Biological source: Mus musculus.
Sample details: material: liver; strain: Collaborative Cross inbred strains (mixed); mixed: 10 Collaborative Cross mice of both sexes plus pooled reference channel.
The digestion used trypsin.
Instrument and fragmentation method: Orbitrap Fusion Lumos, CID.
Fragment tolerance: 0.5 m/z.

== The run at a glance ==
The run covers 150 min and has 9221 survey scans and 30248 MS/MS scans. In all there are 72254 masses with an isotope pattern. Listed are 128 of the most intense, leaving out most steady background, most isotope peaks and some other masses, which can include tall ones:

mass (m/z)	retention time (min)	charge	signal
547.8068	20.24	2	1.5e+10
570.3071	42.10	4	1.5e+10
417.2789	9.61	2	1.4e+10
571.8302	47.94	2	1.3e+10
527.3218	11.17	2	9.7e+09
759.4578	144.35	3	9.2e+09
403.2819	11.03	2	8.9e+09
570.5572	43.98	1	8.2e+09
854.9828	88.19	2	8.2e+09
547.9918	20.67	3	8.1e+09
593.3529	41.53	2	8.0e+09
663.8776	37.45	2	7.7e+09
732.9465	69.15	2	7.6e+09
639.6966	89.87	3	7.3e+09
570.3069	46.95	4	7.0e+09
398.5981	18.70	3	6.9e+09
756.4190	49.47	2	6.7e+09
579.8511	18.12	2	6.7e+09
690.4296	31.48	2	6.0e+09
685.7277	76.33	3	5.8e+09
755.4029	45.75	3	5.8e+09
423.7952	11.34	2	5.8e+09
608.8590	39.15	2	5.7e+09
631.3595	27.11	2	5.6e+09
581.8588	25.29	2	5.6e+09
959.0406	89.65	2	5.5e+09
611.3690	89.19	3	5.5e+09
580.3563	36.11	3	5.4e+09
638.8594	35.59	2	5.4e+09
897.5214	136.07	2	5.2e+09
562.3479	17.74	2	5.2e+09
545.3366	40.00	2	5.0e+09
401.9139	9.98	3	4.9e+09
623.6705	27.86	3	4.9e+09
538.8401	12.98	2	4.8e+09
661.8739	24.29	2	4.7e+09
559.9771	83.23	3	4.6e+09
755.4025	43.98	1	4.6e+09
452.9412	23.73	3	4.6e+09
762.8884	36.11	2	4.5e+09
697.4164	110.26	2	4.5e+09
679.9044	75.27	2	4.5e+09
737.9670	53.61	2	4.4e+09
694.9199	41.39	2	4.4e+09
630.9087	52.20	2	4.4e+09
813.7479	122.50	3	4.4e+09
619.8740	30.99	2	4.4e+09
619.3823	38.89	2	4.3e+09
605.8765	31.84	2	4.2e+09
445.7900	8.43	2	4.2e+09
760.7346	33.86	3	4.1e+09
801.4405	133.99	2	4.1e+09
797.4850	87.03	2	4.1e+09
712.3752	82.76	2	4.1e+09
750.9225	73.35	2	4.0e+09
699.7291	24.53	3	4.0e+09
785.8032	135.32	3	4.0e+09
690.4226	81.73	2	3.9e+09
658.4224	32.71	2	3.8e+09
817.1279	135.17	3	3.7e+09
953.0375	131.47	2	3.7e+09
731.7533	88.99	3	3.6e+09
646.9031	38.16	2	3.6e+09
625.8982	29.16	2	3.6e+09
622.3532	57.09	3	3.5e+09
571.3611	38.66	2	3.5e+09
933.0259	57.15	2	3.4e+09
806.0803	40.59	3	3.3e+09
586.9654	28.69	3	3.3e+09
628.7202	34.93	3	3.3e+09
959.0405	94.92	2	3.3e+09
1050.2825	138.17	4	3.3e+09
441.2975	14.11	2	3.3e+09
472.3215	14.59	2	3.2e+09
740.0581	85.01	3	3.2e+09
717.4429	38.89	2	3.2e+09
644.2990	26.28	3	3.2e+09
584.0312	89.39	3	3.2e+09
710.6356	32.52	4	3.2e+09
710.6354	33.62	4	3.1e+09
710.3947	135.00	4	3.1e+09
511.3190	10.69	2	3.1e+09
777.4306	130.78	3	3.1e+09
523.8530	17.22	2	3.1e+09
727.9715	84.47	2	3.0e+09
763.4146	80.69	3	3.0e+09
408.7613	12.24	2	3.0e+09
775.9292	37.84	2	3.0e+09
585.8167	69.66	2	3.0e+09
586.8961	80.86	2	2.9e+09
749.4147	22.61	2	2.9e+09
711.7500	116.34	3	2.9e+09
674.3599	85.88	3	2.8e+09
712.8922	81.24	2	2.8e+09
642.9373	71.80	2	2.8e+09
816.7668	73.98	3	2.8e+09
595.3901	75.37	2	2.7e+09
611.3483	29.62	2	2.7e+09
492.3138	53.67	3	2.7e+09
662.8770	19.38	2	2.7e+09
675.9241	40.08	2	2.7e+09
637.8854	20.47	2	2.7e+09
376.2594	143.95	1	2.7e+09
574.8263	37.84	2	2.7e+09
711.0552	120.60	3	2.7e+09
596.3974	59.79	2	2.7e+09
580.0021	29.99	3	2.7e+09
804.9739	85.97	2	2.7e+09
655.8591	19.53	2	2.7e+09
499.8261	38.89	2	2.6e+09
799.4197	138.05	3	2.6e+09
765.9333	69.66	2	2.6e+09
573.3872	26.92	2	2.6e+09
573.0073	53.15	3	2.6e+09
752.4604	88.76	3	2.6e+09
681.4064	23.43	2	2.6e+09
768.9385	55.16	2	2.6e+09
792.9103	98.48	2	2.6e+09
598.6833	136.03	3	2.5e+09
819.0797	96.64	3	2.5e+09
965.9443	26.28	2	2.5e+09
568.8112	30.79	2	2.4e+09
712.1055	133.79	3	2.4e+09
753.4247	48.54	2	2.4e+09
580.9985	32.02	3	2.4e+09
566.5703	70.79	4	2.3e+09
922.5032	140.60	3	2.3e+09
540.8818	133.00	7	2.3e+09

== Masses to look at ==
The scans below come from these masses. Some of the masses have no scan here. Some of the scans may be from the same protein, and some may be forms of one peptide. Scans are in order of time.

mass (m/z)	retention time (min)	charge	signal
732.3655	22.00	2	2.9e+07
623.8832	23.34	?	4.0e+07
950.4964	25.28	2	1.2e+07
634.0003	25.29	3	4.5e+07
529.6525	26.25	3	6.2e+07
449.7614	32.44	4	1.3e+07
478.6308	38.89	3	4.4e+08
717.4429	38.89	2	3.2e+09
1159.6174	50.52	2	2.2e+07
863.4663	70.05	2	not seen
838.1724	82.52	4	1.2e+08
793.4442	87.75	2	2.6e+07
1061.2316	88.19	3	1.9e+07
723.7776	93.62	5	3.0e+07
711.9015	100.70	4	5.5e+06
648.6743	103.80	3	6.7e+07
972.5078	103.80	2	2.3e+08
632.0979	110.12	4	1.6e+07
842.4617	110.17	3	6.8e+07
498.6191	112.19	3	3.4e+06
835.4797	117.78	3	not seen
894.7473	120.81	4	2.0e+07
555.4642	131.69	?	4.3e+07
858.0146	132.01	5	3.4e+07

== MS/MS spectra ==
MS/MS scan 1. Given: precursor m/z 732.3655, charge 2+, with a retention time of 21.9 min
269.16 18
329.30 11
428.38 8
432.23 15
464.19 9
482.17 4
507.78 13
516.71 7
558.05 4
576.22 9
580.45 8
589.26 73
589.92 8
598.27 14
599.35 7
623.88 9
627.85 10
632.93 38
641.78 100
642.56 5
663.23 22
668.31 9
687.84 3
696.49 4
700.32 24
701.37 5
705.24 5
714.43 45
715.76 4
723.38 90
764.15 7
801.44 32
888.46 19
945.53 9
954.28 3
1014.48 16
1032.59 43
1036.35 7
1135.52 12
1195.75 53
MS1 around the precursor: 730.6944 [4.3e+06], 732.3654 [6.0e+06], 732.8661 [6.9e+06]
Proposed sequence: [TMT6plex]-VVGNTTSGSYSY
Posterior probability: 0.99
Fragment annotation: y2 (269.16), b1 (329.30), b2 (428.38), y3 (432.23), y5 (576.22), y6 (663.23), b5 (700.32), b5 iso1 (701.37), prec-H2O(2+) (723.38), b6 (801.44), b7 (888.46), b8 (945.53), b9-H2O (1014.48), b9 (1032.59), y10 (1036.35), y11 (1135.52), b10 (1195.75)

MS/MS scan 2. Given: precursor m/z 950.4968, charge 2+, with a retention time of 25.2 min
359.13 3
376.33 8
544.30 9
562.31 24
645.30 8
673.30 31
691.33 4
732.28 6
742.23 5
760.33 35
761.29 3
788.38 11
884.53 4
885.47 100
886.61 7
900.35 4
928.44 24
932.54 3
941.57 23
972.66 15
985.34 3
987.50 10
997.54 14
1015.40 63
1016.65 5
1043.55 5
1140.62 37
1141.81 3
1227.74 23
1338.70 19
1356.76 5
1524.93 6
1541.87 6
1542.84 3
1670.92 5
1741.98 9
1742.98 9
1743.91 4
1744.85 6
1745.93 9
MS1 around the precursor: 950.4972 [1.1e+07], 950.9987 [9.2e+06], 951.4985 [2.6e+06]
Proposed sequence: [TMT6plex]-EGQESPASPPEWK[TMT6plex]
Posterior probability: 0.99
Fragment annotation: b1 (359.13), y1 (376.33), b3 (544.30), y2 (562.31), a4 (645.30), b4 (673.30), y3 (691.33), a5 (732.28), b5-H2O (742.23), b5 (760.33), b5 iso1 (761.29), y4 (788.38), y5 (885.47), y5 iso1 (886.61), a7 (900.35), b7 (928.44), prec-H2O(2+) (941.57), y6 (972.66), a8 (987.50), b8-H2O (997.54), b8 (1015.40), y7 (1043.55), y8 (1140.62), y8 iso1 (1141.81), y9 (1227.74), b11 (1338.70), y10 (1356.76), y12 (1541.87), y12 iso1 (1542.84)

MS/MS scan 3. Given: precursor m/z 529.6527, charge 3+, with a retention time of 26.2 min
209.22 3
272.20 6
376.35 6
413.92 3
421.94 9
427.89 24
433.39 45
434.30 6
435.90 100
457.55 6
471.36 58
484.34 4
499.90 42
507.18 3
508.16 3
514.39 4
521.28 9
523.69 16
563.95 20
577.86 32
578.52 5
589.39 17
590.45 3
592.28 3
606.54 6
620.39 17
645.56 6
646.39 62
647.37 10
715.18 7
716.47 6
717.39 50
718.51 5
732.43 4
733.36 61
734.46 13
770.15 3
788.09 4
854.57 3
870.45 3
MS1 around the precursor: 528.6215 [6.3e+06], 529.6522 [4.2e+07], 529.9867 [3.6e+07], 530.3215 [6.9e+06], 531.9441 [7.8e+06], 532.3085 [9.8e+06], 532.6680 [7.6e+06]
Proposed sequence: [TMT6plex]-GYGIIHAGGVGK[TMT6plex]
Posterior probability: 0.99
Fragment annotation: y1 (376.35), y7(2+) (427.89), y2 (433.39), y2 iso1 (434.30), b6(2+) (435.90), b7(2+) (471.36), y8(2+) (484.34), b8(2+) (499.90), b3 (507.18), y3-H2O (514.39), prec-H2O(3+) (523.69), b10(2+) (577.86), y4 (589.39), y4 iso1 (590.45), b11(2+) (606.54), b4 (620.39), y5 (646.39), y5 iso1 (647.37), y6 (717.39), y6 iso1 (718.51), b5 (733.36), b5 iso1 (734.46), y7 (854.57), b6 (870.45)

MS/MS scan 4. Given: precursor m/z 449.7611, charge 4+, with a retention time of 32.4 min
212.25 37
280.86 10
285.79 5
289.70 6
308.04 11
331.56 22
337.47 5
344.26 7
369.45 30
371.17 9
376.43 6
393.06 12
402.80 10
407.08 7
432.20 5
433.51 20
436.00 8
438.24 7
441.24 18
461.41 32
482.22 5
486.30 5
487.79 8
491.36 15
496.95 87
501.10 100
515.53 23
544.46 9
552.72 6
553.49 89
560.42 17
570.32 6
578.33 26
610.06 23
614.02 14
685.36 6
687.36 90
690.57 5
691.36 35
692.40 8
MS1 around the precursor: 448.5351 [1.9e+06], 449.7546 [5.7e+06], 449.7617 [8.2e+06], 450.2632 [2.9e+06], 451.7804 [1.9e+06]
Proposed sequence: [TMT6plex]-NFSIIAHVDHGK[TMT6plex]
Posterior probability: 0.99
Fragment annotation: y3(2+) (285.79), y6(3+) (308.04), b1 (344.26), y8(3+) (369.45), y1 (376.43), y5(2+) (393.06), y9(3+) (407.08), y2 (433.51), b6(2+) (438.24), y6(2+) (461.41), b2 (491.36), y7(2+) (496.95), y8-H2O(2+) (544.46), y8(2+) (553.49), b3-H2O (560.42), y3 (570.32), b3 (578.33), y9(2+) (610.06), b9(2+) (614.02), y4 (685.36), b4 (691.36), b4 iso1 (692.40)

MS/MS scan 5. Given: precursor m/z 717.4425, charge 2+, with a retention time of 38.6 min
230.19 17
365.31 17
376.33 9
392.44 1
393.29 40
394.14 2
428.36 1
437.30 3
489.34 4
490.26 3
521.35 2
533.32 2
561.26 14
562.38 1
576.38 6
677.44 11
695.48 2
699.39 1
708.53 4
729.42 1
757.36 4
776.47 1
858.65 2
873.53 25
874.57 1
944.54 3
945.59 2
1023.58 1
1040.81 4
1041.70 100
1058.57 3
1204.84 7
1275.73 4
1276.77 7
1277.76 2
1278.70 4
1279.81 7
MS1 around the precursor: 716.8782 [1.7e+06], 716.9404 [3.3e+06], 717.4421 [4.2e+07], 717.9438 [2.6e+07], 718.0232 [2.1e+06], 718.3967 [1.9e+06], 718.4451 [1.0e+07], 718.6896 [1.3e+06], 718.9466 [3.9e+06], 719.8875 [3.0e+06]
Proposed sequence: [TMT6plex]-YPAPVTSLK[TMT6plex]
Posterior probability: 0.99
Fragment annotation: a1 (365.31), y1 (376.33), b1 (393.29), b1 iso1 (394.14), y6(2+) (437.30), y2 (489.34), b2 (490.26), a3 (533.32), b3 (561.26), b3 iso1 (562.38), y3 (576.38), y4 (677.44), prec-H2O(2+) (708.53), b5 (757.36), y6 (873.53), y6 iso1 (874.57), y7 (944.54), y8-H2O (1023.58), y8 (1041.70), b8 (1058.57)

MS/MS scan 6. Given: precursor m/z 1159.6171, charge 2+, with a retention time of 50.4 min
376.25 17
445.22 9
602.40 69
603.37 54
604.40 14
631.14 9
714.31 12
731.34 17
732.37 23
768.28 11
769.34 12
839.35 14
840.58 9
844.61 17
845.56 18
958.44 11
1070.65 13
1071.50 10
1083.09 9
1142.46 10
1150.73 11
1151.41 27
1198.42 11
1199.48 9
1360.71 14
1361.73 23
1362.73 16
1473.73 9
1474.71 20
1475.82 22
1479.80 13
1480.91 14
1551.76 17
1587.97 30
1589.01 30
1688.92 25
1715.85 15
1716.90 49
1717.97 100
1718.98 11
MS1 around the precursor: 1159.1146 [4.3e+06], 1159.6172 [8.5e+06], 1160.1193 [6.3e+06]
Proposed sequence: [TMT6plex]-TNWHATEQYIIEPEK[TMT6plex] picked at isotope +1
Posterior probability: 0.90
Could also be: [TMT6plex]-TNWHATEQ[Deamidated]YIIEPEK[TMT6plex], probability 0.05
Fragment annotation, taking the likeliest candidate: y1 (376.25), b2 (445.22), y3 (602.40), b3 (631.14), y4-NH3 (714.31), y4 (731.34), b4 (768.28), b5 (839.35), y5 (844.61), b9 (1360.71), b10 (1473.73), b12 (1715.85)

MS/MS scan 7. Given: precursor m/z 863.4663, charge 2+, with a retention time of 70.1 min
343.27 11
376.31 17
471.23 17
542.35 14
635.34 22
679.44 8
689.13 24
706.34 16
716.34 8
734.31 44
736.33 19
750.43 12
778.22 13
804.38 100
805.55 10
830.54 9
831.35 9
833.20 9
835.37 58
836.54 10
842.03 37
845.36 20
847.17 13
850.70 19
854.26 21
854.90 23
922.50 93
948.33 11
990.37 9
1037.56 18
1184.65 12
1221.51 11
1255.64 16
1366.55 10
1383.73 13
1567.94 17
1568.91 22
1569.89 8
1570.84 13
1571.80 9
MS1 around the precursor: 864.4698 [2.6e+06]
Proposed sequence: [TMT6plex]-LQAFDWGSSEK[TMT6plex]
Posterior probability: 0.99
Fragment annotation: b1 (343.27), y1 (376.31), b2 (471.23), b3 (542.35), y4 (679.44), y5 (736.33), b5 (804.38), b5 iso1 (805.55), y6 (922.50), y7 (1037.56), y8 (1184.65), b9 (1221.51), y9 (1255.64), y10 (1383.73)

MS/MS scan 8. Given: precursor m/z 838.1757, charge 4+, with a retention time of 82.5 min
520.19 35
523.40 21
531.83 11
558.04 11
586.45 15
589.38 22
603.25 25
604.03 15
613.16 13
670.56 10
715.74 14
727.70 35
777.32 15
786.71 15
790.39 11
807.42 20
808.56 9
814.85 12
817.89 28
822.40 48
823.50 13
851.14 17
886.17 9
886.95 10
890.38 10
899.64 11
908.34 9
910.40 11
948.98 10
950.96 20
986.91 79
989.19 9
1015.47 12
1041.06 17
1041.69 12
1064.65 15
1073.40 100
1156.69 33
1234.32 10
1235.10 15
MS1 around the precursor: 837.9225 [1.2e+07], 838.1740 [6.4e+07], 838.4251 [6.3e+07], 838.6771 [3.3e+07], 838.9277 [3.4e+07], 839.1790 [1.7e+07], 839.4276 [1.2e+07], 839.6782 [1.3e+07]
Proposed sequence: [TMT6plex]-VDVYTTHC[Carbamidomethyl]PAGTSVQNM[Oxidation]LHWGQVFK[TMT6plex]
Posterior probability: 0.90
Fragment annotation: y2 (523.40), b8(2+) (603.25), b11(2+) or y17(3+) (715.74), b19(3+) (786.71), y5-NH3 or b5-NH3 (790.39), y5 or b5 (807.42), y19(3+) (814.85), b6-H2O (890.38), b6 (908.34), y13(2+) or b22(3+) (910.40), y15(2+) (989.19), y17(2+) (1073.40)

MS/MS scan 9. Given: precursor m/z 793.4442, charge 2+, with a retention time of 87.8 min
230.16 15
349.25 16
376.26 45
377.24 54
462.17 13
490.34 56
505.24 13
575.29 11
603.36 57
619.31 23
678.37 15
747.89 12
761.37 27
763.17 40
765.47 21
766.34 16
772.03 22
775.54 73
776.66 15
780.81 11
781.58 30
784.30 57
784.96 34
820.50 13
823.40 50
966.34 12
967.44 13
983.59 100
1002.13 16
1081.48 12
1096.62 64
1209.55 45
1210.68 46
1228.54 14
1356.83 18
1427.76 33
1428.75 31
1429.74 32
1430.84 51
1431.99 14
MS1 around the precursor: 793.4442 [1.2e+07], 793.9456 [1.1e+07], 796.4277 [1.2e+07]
Proposed sequence: [TMT6plex]-FLLC[Carbamidomethyl]GFNEK[TMT6plex]
Posterior probability: 0.99
Fragment annotation: a1 (349.25), y1 (376.26), b1 (377.24), a2 (462.17), b2 (490.34), y2 (505.24), a3 (575.29), b3 (603.36), y3 (619.31), b4 (763.17), prec-H2O(2+) (784.30), b5 (820.50), y5 (823.40), y6-NH3 (966.34), b6 (967.44), y6 (983.59), b7 (1081.48), y7 (1096.62), y8 (1209.55), b8 (1210.68)

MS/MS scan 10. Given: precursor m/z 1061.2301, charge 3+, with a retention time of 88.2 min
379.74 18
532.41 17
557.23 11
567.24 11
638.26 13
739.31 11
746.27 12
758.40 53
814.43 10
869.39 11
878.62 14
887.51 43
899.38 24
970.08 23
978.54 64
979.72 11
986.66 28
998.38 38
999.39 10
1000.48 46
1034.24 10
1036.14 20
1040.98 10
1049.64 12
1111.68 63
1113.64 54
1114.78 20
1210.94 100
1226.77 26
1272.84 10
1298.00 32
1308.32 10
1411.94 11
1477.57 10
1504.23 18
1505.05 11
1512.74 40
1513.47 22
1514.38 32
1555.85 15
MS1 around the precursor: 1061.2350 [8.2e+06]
Proposed sequence: [TMT6plex]-SSYATC[Carbamidomethyl]VLVSEENTNAIIIEPEK[TMT6plex]R
Posterior probability: 0.99
Fragment annotation: y4(2+) (379.74), y2 (532.41), b3 (567.24), b4 (638.26), b5 (739.31), y4 (758.40), y12(2+) (814.43), y5-H2O or y13-H2O(2+) (869.39), y13(2+) (878.62), y5 (887.51), b6 (899.38), b16(2+) (978.54), y15(2+) (986.66), b7 (998.38), b7 iso1 (999.39), y6 (1000.48), y16(2+) (1036.14), b8 (1111.68), y7 (1113.64), y7 iso1 (1114.78), y8 (1226.77), y20(2+) (1272.84), y9 (1298.00), y21(2+) (1308.32), y10 (1411.94), b23(2+) (1504.23), y11 (1512.74), b12 (1555.85)

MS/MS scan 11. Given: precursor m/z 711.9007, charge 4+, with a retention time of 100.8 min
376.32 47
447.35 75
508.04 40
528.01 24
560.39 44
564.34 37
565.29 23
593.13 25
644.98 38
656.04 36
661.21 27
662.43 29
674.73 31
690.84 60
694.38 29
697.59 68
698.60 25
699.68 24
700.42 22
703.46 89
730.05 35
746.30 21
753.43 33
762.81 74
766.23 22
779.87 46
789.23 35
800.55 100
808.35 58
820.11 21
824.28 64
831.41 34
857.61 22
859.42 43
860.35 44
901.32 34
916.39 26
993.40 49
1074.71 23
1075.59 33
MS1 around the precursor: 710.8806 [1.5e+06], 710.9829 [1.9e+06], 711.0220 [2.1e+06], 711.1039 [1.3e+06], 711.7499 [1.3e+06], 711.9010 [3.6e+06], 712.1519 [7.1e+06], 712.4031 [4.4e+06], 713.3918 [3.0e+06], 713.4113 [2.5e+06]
Proposed sequence: [TMT6plex]-DRAETVIIGGGC[Carbamidomethyl]VGVSLAYHLAK[TMT6plex]
Posterior probability: 0.99
Fragment annotation: y1 (376.32), y2 (447.35), b7(2+) (508.04), y3 (560.39), b8(2+) (564.34), b9(2+) (593.13), y11(2+) (694.38), y4 (697.59), y4 iso1 (698.60), b12(2+) (730.05), b13(2+) (779.87), b14(2+) (808.35), y14(2+) (831.41), b15(2+) (857.61), y15(2+) (859.42), y5 (860.35), b16(2+) or b6 (901.32), y16(2+) (916.39), b18(2+) (993.40), b19(2+) (1074.71)

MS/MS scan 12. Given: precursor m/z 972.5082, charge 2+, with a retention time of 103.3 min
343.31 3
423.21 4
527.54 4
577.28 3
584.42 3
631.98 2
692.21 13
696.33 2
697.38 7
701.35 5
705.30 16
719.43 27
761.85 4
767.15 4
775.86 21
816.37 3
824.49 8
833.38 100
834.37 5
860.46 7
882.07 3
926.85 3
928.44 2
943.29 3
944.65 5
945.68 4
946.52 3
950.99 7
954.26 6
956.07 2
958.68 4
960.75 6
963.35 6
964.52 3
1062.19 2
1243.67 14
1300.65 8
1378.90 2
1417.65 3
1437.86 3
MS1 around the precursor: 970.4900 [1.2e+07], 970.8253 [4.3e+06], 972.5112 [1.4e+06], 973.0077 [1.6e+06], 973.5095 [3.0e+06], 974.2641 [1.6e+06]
Proposed sequence: [TMT6plex]-ILAGLYNPGDGHIDPY
Posterior probability: 0.99
Fragment annotation: b1 (343.31), b3 (527.54), b4 (584.42), b5 (697.38), y6 (701.35), b12(2+) (719.43), b13(2+) (775.86), y7 (816.37), b14-H2O(2+) (824.49), b14(2+) (833.38), b6 (860.46), b10 (1243.67), b11 (1300.65), y13 (1417.65), b12 (1437.86)

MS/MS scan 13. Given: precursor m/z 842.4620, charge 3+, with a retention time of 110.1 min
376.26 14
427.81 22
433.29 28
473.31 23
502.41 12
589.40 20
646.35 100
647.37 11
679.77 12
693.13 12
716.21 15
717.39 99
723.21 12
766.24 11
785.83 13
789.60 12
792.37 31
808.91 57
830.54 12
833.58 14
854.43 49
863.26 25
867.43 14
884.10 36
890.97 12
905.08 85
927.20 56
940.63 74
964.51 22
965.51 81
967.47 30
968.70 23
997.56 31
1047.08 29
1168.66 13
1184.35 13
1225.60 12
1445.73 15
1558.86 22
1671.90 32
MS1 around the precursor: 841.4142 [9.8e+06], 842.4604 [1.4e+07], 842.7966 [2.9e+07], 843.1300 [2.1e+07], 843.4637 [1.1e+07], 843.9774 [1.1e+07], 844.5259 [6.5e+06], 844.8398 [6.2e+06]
Compared with scan 3, the neutral mass is about 938.43 Da heavier. Recurring here: scan 3's y1, y2, y4, y5, y6, y7 and y7(2+). Shifted by that mass, divided by the ion's charge: that scan's b3 to 1445.73 (b11 here), b4 to 1558.86 (b12 here), b5 to 1671.90 (b13 here), b6(2+) to 905.08 (b14(2+) here), b7(2+) to 940.63 (b15(2+) here).
Proposed sequence: [TMT6plex]-NYWVATGFGYGIIHAGGVGK[TMT6plex]
Posterior probability: 0.99
Fragment annotation: y1 (376.26), y7(2+) (427.81), y2 (433.29), y13(3+) or b7-H2O(2+) (502.41), y4 (589.40), y5 (646.35), y5 iso1 (647.37), y12(2+) (679.77), y6 (717.39), b11(2+) (723.21), b4 (792.37), y7 (854.43), y16(2+) (867.43), b14(2+) (905.08), b15(2+) (940.63), b6 (964.51), y8 (967.47), b17(2+) (997.56), b18(2+) (1047.08), b8 (1168.66), b9 (1225.60), b11 (1445.73), b12 (1558.86), b13 (1671.90)

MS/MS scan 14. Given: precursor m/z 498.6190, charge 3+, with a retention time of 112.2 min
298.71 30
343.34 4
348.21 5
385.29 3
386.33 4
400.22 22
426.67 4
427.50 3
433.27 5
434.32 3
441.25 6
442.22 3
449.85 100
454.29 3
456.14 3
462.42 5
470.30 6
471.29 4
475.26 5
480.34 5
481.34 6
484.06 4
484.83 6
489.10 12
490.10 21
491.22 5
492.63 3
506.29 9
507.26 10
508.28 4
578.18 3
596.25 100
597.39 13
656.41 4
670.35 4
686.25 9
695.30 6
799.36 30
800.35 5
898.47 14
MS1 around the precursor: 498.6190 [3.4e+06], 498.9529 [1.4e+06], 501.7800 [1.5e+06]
Proposed sequence: [TMT6plex]-DILDIVPTEIH
Posterior probability: 0.85
Could also be: other, probability 0.15
Fragment annotation: y5(2+) (298.71), y6(2+) (348.21), b5(2+) (400.22), b6(2+) (449.85), y8(2+) (462.42), b7-H2O(2+) (489.10), y5 (596.25), y5 iso1 (597.39), b4 (686.25), y6 (695.30), b5 (799.36), b5 iso1 (800.35), b6 (898.47)

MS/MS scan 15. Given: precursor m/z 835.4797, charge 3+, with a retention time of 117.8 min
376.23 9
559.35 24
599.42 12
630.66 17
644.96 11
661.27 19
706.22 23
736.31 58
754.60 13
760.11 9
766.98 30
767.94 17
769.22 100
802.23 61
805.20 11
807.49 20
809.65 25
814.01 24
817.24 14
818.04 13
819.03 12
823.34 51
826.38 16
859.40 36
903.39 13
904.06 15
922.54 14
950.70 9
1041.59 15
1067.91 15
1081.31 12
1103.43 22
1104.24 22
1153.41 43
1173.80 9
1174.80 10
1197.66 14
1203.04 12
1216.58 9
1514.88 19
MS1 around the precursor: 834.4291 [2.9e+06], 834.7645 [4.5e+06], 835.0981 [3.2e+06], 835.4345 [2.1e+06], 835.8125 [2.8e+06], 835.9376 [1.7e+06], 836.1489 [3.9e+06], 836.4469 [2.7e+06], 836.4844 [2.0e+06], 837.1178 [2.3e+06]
Proposed sequence: no confident match

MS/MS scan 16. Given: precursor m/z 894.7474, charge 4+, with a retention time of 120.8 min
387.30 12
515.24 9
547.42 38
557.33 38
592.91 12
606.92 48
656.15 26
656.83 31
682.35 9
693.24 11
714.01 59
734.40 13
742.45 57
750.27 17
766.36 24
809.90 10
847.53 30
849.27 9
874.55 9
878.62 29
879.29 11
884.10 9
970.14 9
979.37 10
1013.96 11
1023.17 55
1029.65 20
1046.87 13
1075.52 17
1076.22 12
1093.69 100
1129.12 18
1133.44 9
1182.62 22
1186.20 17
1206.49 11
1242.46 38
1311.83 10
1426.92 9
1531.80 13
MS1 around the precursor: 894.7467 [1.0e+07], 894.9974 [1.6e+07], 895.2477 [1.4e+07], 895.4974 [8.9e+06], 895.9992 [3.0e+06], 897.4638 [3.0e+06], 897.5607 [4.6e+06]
Proposed sequence: [TMT6plex]-K[TMT6plex]ADIINVVN[Deamidated]GPITYSPDILPM[Oxidation]VGPHQGVR
Posterior probability: 0.95
Fragment annotation: b3(2+) (387.30), y10(2+) (547.42), b6(2+) (557.33), b7(2+) (606.92), b8(2+) (656.83), y6 (693.24), b9(2+) (714.01), b10(2+) (742.45), y7 (750.27), y14(2+) (766.36), y15(2+) (809.90), b12(2+) (847.53), y8 (849.27), y9-NH3 or b14(2+) (979.37), b15(2+) (1023.17), y19(2+) (1046.87), y20(2+) or y10-H2O (1075.52), y10 (1093.69), b17(2+) (1129.12), y21(2+) (1133.44), y22(2+) (1182.62), y11 (1206.49), b19(2+) (1242.46), b8 (1311.83), b9 (1426.92), y14 (1531.80)

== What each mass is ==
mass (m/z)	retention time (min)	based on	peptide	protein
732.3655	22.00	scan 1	[TMT6plex]-VVGNTTSGSYSY	Dmgdh
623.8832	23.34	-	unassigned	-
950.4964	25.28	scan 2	[TMT6plex]-EGQESPASPPEWK[TMT6plex]	Dmgdh
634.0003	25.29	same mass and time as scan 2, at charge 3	[TMT6plex]-EGQESPASPPEWK[TMT6plex]	Dmgdh
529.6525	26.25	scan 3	[TMT6plex]-GYGIIHAGGVGK[TMT6plex]	Dmgdh
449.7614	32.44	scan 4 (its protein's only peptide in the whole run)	[TMT6plex]-NFSIIAHVDHGK[TMT6plex]	Guf1 (rests on one peptide)
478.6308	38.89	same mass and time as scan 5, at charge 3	[TMT6plex]-YPAPVTSLK[TMT6plex]	Dmgdh
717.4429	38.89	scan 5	[TMT6plex]-YPAPVTSLK[TMT6plex]	Dmgdh
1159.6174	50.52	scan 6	[TMT6plex]-TNWHATEQYIIEPEK[TMT6plex] picked at isotope +1	Dmgdh
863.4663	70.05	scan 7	[TMT6plex]-LQAFDWGSSEK[TMT6plex]	Lipa
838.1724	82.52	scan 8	[TMT6plex]-VDVYTTHC[Carbamidomethyl]PAGTSVQNM[Oxidation]LHWGQVFK[TMT6plex]	Lipa
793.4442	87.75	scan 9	[TMT6plex]-FLLC[Carbamidomethyl]GFNEK[TMT6plex]	Lipa
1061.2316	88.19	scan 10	[TMT6plex]-SSYATC[Carbamidomethyl]VLVSEENTNAIIIEPEK[TMT6plex]R	Fbp1
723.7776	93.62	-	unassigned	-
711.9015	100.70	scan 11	[TMT6plex]-DRAETVIIGGGC[Carbamidomethyl]VGVSLAYHLAK[TMT6plex]	Dmgdh
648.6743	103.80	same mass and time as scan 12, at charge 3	[TMT6plex]-ILAGLYNPGDGHIDPY	Dmgdh
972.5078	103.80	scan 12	[TMT6plex]-ILAGLYNPGDGHIDPY	Dmgdh
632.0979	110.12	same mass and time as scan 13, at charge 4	[TMT6plex]-NYWVATGFGYGIIHAGGVGK[TMT6plex]	Dmgdh
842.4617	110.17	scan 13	[TMT6plex]-NYWVATGFGYGIIHAGGVGK[TMT6plex]	Dmgdh
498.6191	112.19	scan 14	[TMT6plex]-DILDIVPTEIH	Fbp1
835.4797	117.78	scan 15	unassigned	-
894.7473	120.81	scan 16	[TMT6plex]-K[TMT6plex]ADIINVVN[Deamidated]GPITYSPDILPM[Oxidation]VGPHQGVR	Dmgdh
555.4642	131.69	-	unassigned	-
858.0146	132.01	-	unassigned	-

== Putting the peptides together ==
- Scans 1, 2, 3, 5, 6, 11, 12, 13 and 16: 9 peptides of Dimethylglycine dehydrogenase, mitochondrial (Dmgdh, Q9DBT9). These scans cover residues 28-63, 147-161, 174-189, 208-216, 354-402 and 789-800 of its 869 residues.
- Scans 7, 8 and 9: 3 peptides of Lysosomal acid lipase/cholesteryl ester hydrolase (Lipa, Q9Z0M5). These scans cover residues 260-268, 275-299 and 303-313 of its 397 residues.
- Scans 10 and 14: 2 peptides of Fructose-1,6-bisphosphatase 1 (Fbp1, Q9QXD6). These scans cover residues 88-111 and 302-312 of its 338 residues.